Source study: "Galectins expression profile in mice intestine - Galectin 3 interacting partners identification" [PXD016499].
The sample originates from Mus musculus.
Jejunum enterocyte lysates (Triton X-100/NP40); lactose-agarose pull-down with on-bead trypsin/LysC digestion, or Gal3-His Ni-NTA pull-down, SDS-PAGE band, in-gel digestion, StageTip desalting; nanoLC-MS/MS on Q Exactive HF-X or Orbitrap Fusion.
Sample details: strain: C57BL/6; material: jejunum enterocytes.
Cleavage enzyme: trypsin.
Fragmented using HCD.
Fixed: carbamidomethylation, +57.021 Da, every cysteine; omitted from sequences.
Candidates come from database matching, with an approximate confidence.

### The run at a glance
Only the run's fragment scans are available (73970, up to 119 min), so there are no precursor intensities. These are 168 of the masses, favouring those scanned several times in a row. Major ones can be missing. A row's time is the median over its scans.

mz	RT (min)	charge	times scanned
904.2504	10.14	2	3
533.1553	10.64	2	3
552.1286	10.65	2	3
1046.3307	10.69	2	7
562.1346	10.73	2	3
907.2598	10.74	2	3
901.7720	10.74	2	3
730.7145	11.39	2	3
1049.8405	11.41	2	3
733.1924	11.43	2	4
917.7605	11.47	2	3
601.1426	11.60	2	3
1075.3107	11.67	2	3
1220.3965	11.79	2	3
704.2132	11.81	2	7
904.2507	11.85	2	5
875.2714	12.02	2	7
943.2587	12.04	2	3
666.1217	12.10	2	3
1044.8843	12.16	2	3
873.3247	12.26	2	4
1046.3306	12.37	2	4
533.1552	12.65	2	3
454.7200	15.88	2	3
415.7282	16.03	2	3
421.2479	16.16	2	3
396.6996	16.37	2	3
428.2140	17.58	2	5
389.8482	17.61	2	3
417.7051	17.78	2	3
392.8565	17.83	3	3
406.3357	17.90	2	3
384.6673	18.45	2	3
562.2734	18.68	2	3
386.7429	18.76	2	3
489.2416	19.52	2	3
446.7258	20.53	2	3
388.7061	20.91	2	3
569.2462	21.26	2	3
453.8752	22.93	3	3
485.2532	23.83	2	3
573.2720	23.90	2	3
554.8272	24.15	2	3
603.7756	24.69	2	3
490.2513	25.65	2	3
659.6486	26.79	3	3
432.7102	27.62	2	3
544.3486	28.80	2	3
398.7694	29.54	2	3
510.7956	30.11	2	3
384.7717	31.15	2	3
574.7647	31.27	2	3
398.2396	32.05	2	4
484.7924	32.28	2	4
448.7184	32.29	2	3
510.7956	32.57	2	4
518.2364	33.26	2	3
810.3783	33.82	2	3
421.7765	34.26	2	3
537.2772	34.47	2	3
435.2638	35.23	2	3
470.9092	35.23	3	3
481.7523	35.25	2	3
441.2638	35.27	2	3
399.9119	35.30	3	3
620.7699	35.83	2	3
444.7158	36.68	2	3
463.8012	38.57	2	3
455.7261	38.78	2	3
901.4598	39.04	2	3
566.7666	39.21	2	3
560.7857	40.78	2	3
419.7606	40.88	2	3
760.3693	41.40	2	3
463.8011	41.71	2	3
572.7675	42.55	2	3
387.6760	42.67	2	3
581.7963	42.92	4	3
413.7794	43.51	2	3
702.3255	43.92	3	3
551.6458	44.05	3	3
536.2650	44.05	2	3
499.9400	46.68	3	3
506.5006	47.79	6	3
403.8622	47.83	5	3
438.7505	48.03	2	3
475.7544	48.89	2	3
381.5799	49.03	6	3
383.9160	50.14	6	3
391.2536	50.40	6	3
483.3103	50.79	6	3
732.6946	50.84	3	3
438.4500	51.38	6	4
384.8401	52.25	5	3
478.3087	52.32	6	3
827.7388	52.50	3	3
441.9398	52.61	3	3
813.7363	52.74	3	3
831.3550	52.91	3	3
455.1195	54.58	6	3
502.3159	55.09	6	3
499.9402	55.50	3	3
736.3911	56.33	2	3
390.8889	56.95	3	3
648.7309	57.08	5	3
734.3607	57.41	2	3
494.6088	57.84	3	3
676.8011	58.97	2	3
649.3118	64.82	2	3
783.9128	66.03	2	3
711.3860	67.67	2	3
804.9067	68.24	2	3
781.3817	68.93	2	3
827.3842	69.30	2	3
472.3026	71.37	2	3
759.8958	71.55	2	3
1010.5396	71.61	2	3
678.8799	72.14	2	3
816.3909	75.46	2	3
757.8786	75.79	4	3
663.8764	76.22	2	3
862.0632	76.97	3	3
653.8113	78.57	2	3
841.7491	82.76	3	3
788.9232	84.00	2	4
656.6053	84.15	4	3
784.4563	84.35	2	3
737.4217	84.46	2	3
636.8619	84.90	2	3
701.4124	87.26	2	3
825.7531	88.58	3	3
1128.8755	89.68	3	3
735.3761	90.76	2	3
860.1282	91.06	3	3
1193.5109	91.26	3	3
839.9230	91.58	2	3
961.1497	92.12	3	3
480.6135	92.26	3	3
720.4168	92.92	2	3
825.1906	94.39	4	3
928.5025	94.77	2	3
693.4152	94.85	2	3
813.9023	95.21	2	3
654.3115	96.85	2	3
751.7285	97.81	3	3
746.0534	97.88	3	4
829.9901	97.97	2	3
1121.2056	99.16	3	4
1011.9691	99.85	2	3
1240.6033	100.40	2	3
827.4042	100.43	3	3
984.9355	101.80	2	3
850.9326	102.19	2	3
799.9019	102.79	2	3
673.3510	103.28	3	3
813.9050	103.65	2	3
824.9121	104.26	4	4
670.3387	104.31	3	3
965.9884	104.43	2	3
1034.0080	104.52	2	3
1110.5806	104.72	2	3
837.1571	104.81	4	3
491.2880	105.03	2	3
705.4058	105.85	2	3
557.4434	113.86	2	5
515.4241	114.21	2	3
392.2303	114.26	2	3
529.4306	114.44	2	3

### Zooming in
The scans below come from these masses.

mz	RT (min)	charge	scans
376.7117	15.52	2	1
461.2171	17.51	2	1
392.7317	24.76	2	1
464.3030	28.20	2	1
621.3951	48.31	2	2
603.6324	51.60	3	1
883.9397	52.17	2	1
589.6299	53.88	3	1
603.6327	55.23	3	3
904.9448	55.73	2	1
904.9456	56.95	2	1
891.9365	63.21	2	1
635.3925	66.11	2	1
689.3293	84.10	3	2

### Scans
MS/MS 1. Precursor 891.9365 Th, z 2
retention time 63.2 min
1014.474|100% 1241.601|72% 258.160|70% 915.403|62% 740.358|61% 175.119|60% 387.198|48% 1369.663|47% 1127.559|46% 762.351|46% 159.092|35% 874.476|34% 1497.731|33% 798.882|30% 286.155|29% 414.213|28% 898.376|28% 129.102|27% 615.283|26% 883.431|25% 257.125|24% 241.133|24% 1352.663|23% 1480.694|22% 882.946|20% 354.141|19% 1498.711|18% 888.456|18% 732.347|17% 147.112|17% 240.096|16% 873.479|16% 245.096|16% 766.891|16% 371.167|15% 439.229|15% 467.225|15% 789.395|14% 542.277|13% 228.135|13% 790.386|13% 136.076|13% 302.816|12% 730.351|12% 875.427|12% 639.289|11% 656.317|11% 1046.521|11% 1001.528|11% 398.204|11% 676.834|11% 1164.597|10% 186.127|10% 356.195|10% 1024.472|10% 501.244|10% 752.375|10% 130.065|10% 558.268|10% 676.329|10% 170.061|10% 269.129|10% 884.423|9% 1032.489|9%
Peak annotations:
| m/z | ion |
|---|---|
| 159.092 | immonium W |
| 175.119 | y1 |
| 228.135 | internal VQ |
| 257.125 | internal QQ |
| 258.160 | a2 |
| 286.155 | b2 |
| 356.195 | internal VQQ |
| 371.167 | internal QQN |
| 387.198 | y3 |
| 414.213 | b3 |
| 501.244 | y4 |
| 542.277 | b4 |
| 558.268 | y5 |
| 615.283 | y6 |
| 639.289 | b5-NH3 |
| 656.317 | b5 |
| 676.329 | y12-H2O^2+ |
| 676.834 | y12-H2O^2+ 13C |
| 740.358 | y13-H2O^2+ |
| 752.375 | b6-NH3 |
| 762.351 | y7 |
| 790.386 | y14-NH3^2+ |
| 883.431 | precursor-NH3^2+ |
| 898.376 | y8-NH3 |
| 915.403 | y8 |
| 1014.474 | y9 |
| 1127.559 | y10 |
| 1241.601 | y11 |
| 1369.663 | y12 |
| 1480.694 | y13-NH3 |
| 1497.731 | y13 |
Peptide: WVQQNIVH(+15.99)FGGNPDR, fairly high

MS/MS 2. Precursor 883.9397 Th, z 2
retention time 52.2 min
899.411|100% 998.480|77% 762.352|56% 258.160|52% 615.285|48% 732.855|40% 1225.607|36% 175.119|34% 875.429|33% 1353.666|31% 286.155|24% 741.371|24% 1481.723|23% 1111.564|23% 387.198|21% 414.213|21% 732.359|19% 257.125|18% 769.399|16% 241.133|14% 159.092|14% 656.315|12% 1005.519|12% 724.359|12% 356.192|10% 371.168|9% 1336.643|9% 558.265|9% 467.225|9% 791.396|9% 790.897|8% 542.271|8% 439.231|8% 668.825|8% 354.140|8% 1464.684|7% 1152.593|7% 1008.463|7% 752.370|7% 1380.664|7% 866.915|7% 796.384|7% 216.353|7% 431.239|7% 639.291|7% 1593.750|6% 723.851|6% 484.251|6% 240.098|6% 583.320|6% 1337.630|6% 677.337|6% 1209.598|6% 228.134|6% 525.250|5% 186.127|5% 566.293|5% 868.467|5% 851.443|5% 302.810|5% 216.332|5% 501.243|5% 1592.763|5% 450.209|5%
Against scan 1, this peptide measures about 15.99 Da lighter. Shared peaks include scan 1's b4, b5, y1, y3, y4, y5, y6 and y7. Shifted by that mass: that scan's y8 to 899.411, y9 to 998.480, y10 to 1111.564, y11 to 1225.607, y12 to 1353.666.
Peak annotations:
| m/z | ion |
|---|---|
| 159.092 | immonium W |
| 175.119 | y1 |
| 228.134 | internal VQ |
| 257.125 | internal QQ |
| 258.160 | a2 |
| 286.155 | b2 |
| 356.192 | internal VQQ |
| 371.168 | internal QQN |
| 387.198 | y3 |
| 414.213 | b3 |
| 450.209 | y8^2+ |
| 484.251 | internal QQNI |
| 501.243 | y4 |
| 525.250 | b4-NH3 |
| 542.271 | b4 |
| 558.265 | y5 |
| 615.285 | y6 |
| 639.291 | b5-NH3 |
| 656.315 | b5 |
| 668.825 | y12-NH3^2+ |
| 677.337 | y12^2+ |
| 732.359 | y13-H2O^2+ |
| 732.855 | y13-NH3^2+ |
| 741.371 | y13^2+ |
| 752.370 | b6-NH3 |
| 762.352 | y7 |
| 769.399 | b6 |
| 790.897 | y14^2+ |
| 791.396 | y14^2+ 13C |
| 851.443 | b7-NH3 |
| 868.467 | b7 |
| 875.429 | precursor-NH3^2+ |
| 899.411 | y8 |
| 998.480 | y9 |
| 1005.519 | b8 |
| 1111.564 | y10 |
| 1152.593 | b9 |
| 1225.607 | y11 |
| 1336.643 | y12-NH3 |
| 1353.666 | y12 |
| 1481.723 | y13 |
| 1592.763 | b14 |
Peptide: WVQQNIVHFGGNPDR, high

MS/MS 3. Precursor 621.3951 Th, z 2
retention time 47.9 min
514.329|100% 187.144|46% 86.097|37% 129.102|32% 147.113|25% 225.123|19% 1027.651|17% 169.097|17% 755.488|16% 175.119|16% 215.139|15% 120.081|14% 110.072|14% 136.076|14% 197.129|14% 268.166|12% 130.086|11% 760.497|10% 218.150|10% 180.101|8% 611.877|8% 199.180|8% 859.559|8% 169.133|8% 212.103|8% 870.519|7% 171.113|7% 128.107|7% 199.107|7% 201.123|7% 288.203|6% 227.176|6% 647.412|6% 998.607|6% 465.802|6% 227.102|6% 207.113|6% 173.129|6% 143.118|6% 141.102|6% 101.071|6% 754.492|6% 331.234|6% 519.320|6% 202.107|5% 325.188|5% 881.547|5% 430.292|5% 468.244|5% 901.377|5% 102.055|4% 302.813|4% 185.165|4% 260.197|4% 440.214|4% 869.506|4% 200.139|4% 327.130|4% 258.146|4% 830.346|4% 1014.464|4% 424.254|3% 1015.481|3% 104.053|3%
Peak annotations:
| m/z | ion |
|---|---|
| 86.097 | immonium L/I |
| 129.102 | y1-H2O |
| 130.086 | y1-NH3 |
| 141.102 | internal PA-CO |
| 143.118 | internal AV-CO |
| 147.113 | y1 |
| 169.097 | internal PA |
| 171.113 | internal AV |
| 187.144 | a2 |
| 197.129 | b2-H2O |
| 215.139 | b2 |
| 260.197 | y2 |
| 268.166 | internal PAV |
| 331.234 | y3 |
| 465.802 | y9^2+ |
| 514.329 | y10^2+ |
| 519.320 | y5 |
| 647.412 | y6 |
| 760.497 | y7 |
| 859.559 | y8 |
| 1027.651 | y10 |
Peptide: TLPAVLKSTALK, high

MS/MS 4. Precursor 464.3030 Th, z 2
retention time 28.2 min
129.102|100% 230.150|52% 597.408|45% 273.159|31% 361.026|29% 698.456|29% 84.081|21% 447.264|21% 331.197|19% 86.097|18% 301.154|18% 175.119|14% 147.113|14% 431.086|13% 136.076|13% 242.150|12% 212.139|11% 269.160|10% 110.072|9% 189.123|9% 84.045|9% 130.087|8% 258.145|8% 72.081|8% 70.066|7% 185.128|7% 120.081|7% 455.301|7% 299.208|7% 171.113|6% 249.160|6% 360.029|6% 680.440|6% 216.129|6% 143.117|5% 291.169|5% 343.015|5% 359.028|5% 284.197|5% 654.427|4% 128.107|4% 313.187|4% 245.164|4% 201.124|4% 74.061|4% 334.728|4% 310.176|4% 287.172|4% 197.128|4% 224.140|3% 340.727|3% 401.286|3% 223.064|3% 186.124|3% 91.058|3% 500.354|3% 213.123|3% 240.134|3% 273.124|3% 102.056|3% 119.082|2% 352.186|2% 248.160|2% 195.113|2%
Peak annotations:
| m/z | ion |
|---|---|
| 70.066 | immonium P |
| 72.081 | immonium V |
| 74.061 | a1 |
| 84.081 | immonium K-NH3 |
| 86.097 | immonium L/I |
| 175.119 | y1 |
| 212.139 | b2-H2O |
| 213.123 | b2-NH3 |
| 230.150 | b2 |
| 299.208 | y5^2+ |
| 313.187 | b3-H2O |
| 331.197 | b3 |
| 340.727 | y6-H2O^2+ |
| 401.286 | y3 |
| 455.301 | precursor-H2O^2+ |
| 500.354 | y4 |
| 597.408 | y5 |
| 680.440 | y6-H2O |
| 698.456 | y6 |
Peptide: TKTPVLIR, high

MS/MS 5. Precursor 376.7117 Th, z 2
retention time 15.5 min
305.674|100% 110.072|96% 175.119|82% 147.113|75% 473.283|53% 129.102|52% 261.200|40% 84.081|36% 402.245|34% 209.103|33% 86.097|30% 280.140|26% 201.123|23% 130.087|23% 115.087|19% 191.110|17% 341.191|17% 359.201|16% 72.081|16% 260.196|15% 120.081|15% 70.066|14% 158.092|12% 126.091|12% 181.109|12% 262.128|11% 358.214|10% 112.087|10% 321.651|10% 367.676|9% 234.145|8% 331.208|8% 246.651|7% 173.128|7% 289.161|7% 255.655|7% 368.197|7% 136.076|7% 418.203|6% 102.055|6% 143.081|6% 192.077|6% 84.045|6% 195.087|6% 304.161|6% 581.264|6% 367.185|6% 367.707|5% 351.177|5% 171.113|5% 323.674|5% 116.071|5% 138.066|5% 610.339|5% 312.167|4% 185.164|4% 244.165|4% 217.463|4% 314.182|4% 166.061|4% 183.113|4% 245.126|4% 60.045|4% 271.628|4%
Peak annotations:
| m/z | ion |
|---|---|
| 72.081 | immonium V |
| 110.072 | immonium H |
| 112.087 | immonium R-NH3 |
| 115.087 | a2 |
| 143.081 | b2 |
| 158.092 | y1-NH3 |
| 175.119 | y1 |
| 181.109 | internal AH-CO |
| 209.103 | internal AH |
| 262.128 | b3-H2O |
| 280.140 | b3 |
| 305.674 | y6^2+ |
| 314.182 | y3-NH3 |
| 331.208 | y3 |
| 341.191 | y7^2+ |
| 351.177 | b4 |
| 367.707 | precursor-H2O^2+ |
| 368.197 | precursor-NH3^2+ |
| 402.245 | y4 |
| 473.283 | y5 |
| 610.339 | y6 |
Peptide: AAHAAGVR, high

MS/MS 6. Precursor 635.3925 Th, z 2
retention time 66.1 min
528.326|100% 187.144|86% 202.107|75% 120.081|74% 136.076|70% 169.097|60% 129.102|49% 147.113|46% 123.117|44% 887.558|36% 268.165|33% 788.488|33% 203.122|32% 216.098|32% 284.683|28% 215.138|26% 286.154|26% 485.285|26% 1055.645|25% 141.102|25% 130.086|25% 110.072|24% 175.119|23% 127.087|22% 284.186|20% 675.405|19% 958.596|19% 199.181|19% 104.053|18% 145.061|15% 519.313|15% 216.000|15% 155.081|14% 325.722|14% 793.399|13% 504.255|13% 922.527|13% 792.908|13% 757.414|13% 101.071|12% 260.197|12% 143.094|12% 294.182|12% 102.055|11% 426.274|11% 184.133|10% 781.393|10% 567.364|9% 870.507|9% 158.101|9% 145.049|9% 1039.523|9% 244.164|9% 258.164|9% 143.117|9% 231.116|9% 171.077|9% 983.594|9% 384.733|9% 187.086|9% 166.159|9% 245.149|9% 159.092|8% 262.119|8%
Against scan 3, the neutral mass is about 27.99 Da heavier. The peaks in common include that scan's b2, y1, y2 and y5. Shifted by that mass, divided by the ion's charge: scan 3's y6 to 675.405, y7 to 788.488, y8 to 887.558, y10 to 1055.645, y10^2+ to 528.326.
Peak annotations:
| m/z | ion |
|---|---|
| 129.102 | y1-H2O |
| 130.086 | y1-NH3 |
| 147.113 | y1 |
| 187.144 | a2 |
| 215.138 | b2 |
| 260.197 | y2 |
| 268.165 | internal PAV |
| 294.182 | b3-H2O |
| 519.313 | y5 |
| 528.326 | y10^2+ |
| 675.405 | y6 |
| 788.488 | y7 |
| 887.558 | y8 |
| 922.527 | b9-NH3 |
| 958.596 | y9 |
| 1055.645 | y10 |
Peptide: TLPAVLK(+27.99)STALK, fairly high

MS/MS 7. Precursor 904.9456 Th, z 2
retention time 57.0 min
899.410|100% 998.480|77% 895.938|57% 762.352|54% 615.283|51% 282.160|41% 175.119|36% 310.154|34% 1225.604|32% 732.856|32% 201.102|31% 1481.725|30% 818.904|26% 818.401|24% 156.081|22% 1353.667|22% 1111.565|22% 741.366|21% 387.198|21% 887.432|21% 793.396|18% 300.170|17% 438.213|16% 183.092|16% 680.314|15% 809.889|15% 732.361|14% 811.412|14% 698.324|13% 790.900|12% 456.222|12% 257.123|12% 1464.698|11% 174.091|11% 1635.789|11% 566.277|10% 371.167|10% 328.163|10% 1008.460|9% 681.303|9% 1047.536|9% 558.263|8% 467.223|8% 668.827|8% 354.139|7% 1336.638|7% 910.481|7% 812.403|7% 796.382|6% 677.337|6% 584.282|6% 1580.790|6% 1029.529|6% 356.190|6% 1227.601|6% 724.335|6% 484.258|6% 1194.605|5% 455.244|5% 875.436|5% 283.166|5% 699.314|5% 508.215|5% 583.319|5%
Compared with scan 2, this peptide measures about 42.01 Da heavier. Recurring here: that scan's y9, y10, y11, y12, y12^2+, y13, y13^2+ and y14^2+. Shifted by that mass: scan 2's b2 to 328.163, b3 to 456.222, b4 to 584.282, b5 to 698.324, b6 to 811.412.
Peak annotations:
| m/z | ion |
|---|---|
| 175.119 | y1 |
| 201.102 | a1 |
| 257.123 | internal QQ |
| 300.170 | a2 |
| 310.154 | b2-H2O |
| 328.163 | b2 |
| 356.190 | internal VQQ |
| 371.167 | internal QQN |
| 387.198 | y3 |
| 438.213 | b3-H2O |
| 456.222 | b3 |
| 558.263 | y5 |
| 566.277 | b4-H2O |
| 584.282 | b4 |
| 615.283 | y6 |
| 668.827 | y12-NH3^2+ |
| 677.337 | y12^2+ |
| 680.314 | b5-H2O |
| 681.303 | b5-NH3 |
| 698.324 | b5 |
| 732.361 | y13-H2O^2+ |
| 732.856 | y13-NH3^2+ |
| 741.366 | y13^2+ |
| 762.352 | y7 |
| 790.900 | y14^2+ |
| 793.396 | b6-H2O |
| 811.412 | b6 |
| 895.938 | precursor-H2O^2+ |
| 899.410 | y8 |
| 910.481 | b7 |
| 998.480 | y9 |
| 1029.529 | b8-H2O |
| 1047.536 | b8 |
| 1111.565 | y10 |
| 1194.605 | b9 |
| 1225.604 | y11 |
| 1336.638 | y12-NH3 |
| 1353.667 | y12 |
| 1464.698 | y13-NH3 |
| 1481.725 | y13 |
| 1580.790 | y14 |
Peptide: (+42.01)-WVQQNIVHFGGNPDR, medium

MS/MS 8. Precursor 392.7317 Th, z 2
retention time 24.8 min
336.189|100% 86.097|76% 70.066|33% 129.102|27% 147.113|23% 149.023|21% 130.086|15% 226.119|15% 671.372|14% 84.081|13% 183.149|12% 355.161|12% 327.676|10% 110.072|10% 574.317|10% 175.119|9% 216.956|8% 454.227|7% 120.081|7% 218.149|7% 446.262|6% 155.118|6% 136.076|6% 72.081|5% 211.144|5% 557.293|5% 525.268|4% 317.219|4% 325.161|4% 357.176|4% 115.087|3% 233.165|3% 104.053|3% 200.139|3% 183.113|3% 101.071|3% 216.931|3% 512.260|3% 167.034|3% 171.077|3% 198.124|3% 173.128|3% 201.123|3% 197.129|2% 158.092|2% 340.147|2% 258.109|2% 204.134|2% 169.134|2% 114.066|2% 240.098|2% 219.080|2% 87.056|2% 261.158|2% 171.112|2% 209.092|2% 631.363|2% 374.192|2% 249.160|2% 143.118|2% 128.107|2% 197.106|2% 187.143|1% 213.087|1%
Peak annotations:
| m/z | ion |
|---|---|
| 70.066 | immonium P |
| 72.081 | immonium V |
| 84.081 | immonium K-NH3 |
| 86.097 | immonium L/I |
| 101.071 | immonium Q |
| 129.102 | y1-H2O |
| 130.086 | y1-NH3 |
| 143.118 | internal VA-CO |
| 147.113 | y1 |
| 171.112 | internal VA |
| 183.149 | a2 |
| 198.124 | internal PQ-CO |
| 200.139 | y2-H2O |
| 201.123 | y2-NH3 |
| 211.144 | b2 |
| 218.149 | y2 |
| 226.119 | internal PQ |
| 240.098 | internal QE-H2O |
| 258.109 | internal QE |
| 317.219 | y3 |
| 327.676 | y6-NH3^2+ |
| 336.189 | y6^2+ |
| 355.161 | internal PQE |
| 357.176 | internal QEV |
| 446.262 | y4 |
| 454.227 | internal PQEV |
| 525.268 | internal PQEVA |
| 557.293 | y5-NH3 |
| 574.317 | y5 |
| 671.372 | y6 |
Peptide: LPQEVAK, high

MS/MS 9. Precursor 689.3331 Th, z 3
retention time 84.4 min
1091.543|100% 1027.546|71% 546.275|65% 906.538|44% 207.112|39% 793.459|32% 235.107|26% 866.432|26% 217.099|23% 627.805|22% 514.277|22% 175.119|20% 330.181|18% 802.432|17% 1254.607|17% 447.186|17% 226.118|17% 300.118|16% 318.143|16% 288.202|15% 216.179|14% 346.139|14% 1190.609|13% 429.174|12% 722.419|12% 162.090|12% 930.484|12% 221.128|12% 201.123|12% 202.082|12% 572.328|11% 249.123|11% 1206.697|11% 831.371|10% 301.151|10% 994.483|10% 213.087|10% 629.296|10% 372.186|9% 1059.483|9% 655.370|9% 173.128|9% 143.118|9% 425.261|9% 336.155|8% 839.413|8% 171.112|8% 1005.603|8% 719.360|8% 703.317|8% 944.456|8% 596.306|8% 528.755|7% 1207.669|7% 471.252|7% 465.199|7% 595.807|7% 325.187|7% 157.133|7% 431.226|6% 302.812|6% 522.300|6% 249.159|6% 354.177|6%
Peak annotations:
| m/z | ion |
|---|---|
| 173.128 | internal SL-CO |
| 175.119 | y1 |
| 201.123 | internal SL |
| 207.112 | a2 |
| 217.099 | b2-H2O |
| 221.128 | internal TF-CO |
| 226.118 | internal PQ |
| 235.107 | b2 |
| 249.123 | internal TF |
| 288.202 | y2 |
| 336.155 | a3 |
| 346.139 | b3-H2O |
| 425.261 | y3 |
| 447.186 | b4-H2O |
| 465.199 | b4 |
| 514.277 | y8-CH4SO^2+ |
| 546.275 | y8^2+ |
| 572.328 | y4 |
| 595.807 | y9-CH4SO^2+ |
| 596.306 | y9-CH4SO^2+ 13C |
| 627.805 | y9^2+ |
| 655.370 | y5-CH4SO |
| 719.360 | y5 |
| 802.432 | y6-CH4SO |
| 866.432 | y6 |
| 994.483 | y7 |
| 1027.546 | y8-CH4SO |
| 1091.543 | y8 |
| 1190.609 | y9-CH4SO |
| 1254.607 | y9 |
Peptide: FSETFSLYPQFM(+15.99)FHLR, high
Looks chimeric with: AVSNVIASLIYAR/2 at m/z 688.90, with b2 171.112, b4 372.186, b5 471.252, y4 522.300, y6 722.419, y7 793.459, y8 906.538, y9 1005.603

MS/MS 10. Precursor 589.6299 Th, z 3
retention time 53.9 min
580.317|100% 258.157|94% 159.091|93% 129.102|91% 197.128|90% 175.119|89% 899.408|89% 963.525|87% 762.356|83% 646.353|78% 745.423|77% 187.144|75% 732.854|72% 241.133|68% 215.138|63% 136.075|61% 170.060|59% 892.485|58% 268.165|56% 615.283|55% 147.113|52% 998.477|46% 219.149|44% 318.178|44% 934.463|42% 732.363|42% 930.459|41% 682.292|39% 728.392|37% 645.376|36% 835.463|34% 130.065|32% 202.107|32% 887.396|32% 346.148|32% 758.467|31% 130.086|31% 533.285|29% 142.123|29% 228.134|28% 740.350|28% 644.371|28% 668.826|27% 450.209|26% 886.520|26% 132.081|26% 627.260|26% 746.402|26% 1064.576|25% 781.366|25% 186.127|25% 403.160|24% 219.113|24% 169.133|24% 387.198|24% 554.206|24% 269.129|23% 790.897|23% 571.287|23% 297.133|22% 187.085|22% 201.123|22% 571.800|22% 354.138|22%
The same neutral mass as scan 2, at another charge, but 2 min later. Shared peaks include that scan's y1, y3, y6, y7, y8, y8^2+, y9 and y14^2+.
Peak annotations:
| m/z | ion |
|---|---|
| 159.091 | immonium W |
| 175.119 | y1 |
| 258.157 | a2 |
| 387.198 | y3 |
| 450.209 | y8^2+ |
| 615.283 | y6 |
| 668.826 | y12-NH3^2+ |
| 732.363 | y13-H2O^2+ |
| 732.854 | y13-NH3^2+ |
| 762.356 | y7 |
| 790.897 | y14^2+ |
| 899.408 | y8 |
| 998.477 | y9 |
Peptide: WVQQNIVHFGGNPDR, high

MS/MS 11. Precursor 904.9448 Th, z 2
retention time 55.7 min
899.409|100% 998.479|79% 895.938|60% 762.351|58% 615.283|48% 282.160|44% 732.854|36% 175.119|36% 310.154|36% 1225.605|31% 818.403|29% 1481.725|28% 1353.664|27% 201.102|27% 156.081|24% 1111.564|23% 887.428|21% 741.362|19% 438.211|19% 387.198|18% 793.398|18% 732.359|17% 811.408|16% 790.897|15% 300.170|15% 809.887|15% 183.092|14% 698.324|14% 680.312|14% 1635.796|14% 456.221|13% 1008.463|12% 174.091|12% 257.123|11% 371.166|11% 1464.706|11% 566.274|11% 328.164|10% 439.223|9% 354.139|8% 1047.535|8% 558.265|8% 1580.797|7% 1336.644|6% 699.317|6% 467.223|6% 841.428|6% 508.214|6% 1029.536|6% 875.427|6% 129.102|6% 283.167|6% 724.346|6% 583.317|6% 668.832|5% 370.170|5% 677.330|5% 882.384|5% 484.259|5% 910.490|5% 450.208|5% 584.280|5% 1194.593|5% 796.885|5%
Compared with scan 10, this peptide measures about 42.01 Da heavier. Shared peaks include scan 10's y1, y3, y6, y7, y8, y8^2+, y9 and y14^2+.
Peak annotations:
| m/z | ion |
|---|---|
| 175.119 | y1 |
| 201.102 | a1 |
| 257.123 | internal QQ |
| 300.170 | a2 |
| 310.154 | b2-H2O |
| 328.164 | b2 |
| 370.170 | y3-NH3 |
| 371.166 | internal QQN |
| 387.198 | y3 |
| 438.211 | b3-H2O |
| 450.208 | y8^2+ |
| 456.221 | b3 |
| 558.265 | y5 |
| 566.274 | b4-H2O |
| 584.280 | b4 |
| 615.283 | y6 |
| 677.330 | y12^2+ |
| 680.312 | b5-H2O |
| 698.324 | b5 |
| 732.359 | y13-H2O^2+ |
| 732.854 | y13-NH3^2+ |
| 741.362 | y13^2+ |
| 762.351 | y7 |
| 790.897 | y14^2+ |
| 793.398 | b6-H2O |
| 811.408 | b6 |
| 882.384 | y8-NH3 |
| 895.938 | precursor-H2O^2+ |
| 899.409 | y8 |
| 998.479 | y9 |
| 1047.535 | b8 |
| 1111.564 | y10 |
| 1194.593 | b9 |
| 1225.605 | y11 |
| 1336.644 | y12-NH3 |
| 1353.664 | y12 |
| 1464.706 | y13-NH3 |
| 1481.725 | y13 |
| 1580.797 | y14 |
Peptide: (+42.01)-WVQQNIVHFGGNPDR, fairly high

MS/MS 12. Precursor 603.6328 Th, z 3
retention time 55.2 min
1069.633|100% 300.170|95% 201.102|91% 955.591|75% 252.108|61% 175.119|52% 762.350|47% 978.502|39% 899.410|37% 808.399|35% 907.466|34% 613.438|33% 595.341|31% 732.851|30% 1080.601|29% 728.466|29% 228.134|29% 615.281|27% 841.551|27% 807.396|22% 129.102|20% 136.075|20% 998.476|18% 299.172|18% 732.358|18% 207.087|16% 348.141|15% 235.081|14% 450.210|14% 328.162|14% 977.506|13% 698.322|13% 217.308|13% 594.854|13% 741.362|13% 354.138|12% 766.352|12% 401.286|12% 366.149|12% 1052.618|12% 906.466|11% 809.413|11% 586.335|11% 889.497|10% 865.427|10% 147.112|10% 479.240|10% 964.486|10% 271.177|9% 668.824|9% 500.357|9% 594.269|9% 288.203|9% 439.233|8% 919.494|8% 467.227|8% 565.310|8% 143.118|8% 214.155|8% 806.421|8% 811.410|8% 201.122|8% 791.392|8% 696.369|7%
The same neutral mass as scan 11, in a different charge state. The peaks in common include that scan's b6, y1, y6, y7, y8, y8^2+, y9 and y13^2+.
Peak annotations:
| m/z | ion |
|---|---|
| 175.119 | y1 |
| 201.102 | a1 |
| 300.170 | a2 |
| 328.162 | b2 |
| 450.210 | y8^2+ |
| 615.281 | y6 |
| 668.824 | y12-NH3^2+ |
| 698.322 | b5 |
| 732.358 | y13-H2O^2+ |
| 732.851 | y13-NH3^2+ |
| 741.362 | y13^2+ |
| 762.350 | y7 |
| 811.410 | b6 |
| 899.410 | y8 |
| 998.476 | y9 |
Peptide: (+42.01)-WVQQNIVHFGGNPDR, fairly high

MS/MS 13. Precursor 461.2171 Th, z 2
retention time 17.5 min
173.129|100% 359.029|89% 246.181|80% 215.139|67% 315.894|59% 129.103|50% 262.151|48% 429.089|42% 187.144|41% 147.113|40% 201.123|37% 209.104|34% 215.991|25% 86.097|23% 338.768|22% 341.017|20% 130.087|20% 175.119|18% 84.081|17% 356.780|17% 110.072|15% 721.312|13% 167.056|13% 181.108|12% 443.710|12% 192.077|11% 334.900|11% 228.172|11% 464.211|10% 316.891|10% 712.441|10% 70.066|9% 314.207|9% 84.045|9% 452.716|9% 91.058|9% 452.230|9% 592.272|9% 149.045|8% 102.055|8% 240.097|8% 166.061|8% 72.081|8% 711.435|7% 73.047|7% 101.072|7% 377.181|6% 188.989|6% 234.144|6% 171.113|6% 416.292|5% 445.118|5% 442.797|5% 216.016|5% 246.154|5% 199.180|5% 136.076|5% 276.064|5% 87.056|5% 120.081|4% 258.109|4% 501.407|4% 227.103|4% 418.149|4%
Peak annotations:
| m/z | ion |
|---|---|
| 84.045 | immonium E-H2O |
| 86.097 | immonium L/I |
| 101.072 | immonium Q |
| 102.055 | immonium E |
| 173.129 | a2 |
| 175.119 | y1 |
| 201.123 | b2 |
| 262.151 | y2 |
| 377.181 | y3 |
| 464.211 | y4 |
| 592.272 | y5 |
| 721.312 | y6 |
Peptide: SLEQSN(+0.98)SR, fairly high

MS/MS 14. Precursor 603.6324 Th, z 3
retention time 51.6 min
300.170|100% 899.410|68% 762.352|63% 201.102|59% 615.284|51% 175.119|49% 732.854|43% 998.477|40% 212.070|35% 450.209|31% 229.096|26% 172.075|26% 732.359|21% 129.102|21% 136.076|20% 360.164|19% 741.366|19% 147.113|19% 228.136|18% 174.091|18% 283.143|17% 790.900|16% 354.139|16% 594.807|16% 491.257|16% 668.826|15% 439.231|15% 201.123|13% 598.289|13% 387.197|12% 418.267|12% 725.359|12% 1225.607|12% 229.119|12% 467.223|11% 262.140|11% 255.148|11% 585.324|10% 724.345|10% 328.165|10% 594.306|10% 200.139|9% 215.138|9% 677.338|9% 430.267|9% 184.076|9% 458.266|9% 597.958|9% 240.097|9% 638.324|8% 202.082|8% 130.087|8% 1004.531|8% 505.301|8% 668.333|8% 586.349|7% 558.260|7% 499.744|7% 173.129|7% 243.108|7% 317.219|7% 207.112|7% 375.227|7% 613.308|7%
The same neutral mass as scan 11, at another charge, but 4 min earlier. Recurring here: scan 11's y7, y8, y8^2+, y9, y11, y12^2+, y13^2+ and y14^2+.
Peak annotations:
| m/z | ion |
|---|---|
| 175.119 | y1 |
| 200.139 | internal VQ-CO |
| 201.102 | a1 |
| 228.136 | internal VQ |
| 229.096 | b1 |
| 243.108 | internal QN |
| 300.170 | a2 |
| 328.165 | b2 |
| 387.197 | y3 |
| 450.209 | y8^2+ |
| 499.744 | y9^2+ |
| 558.260 | y5 |
| 597.958 | precursor-NH3^3+ |
| 598.289 | precursor-NH3^3+ 13C |
| 613.308 | y11^2+ |
| 615.284 | y6 |
| 668.333 | y12-H2O^2+ |
| 668.826 | y12-NH3^2+ |
| 677.338 | y12^2+ |
| 732.359 | y13-H2O^2+ |
| 732.854 | y13-NH3^2+ |
| 741.366 | y13^2+ |
| 762.352 | y7 |
| 790.900 | y14^2+ |
| 899.410 | y8 |
| 998.477 | y9 |
| 1225.607 | y11 |
Peptide: (+42.01)-WVQQNIVHFGGNPDR, medium

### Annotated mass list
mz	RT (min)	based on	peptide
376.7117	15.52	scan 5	AAHAAGVR
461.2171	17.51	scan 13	SLEQSN(+0.98)SR
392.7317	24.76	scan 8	LPQEVAK
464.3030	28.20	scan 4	TKTPVLIR
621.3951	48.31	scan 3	TLPAVLKSTALK
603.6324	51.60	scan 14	(+42.01)-WVQQNIVHFGGNPDR (uncertain)
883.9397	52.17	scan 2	WVQQNIVHFGGNPDR
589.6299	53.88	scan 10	WVQQNIVHFGGNPDR
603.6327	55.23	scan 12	(+42.01)-WVQQNIVHFGGNPDR
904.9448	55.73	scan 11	(+42.01)-WVQQNIVHFGGNPDR
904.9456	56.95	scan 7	(+42.01)-WVQQNIVHFGGNPDR (uncertain)
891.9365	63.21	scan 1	WVQQNIVH(+15.99)FGGNPDR
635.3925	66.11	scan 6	TLPAVLK(+27.99)STALK
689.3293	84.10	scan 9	FSETFSLYPQFM(+15.99)FHLR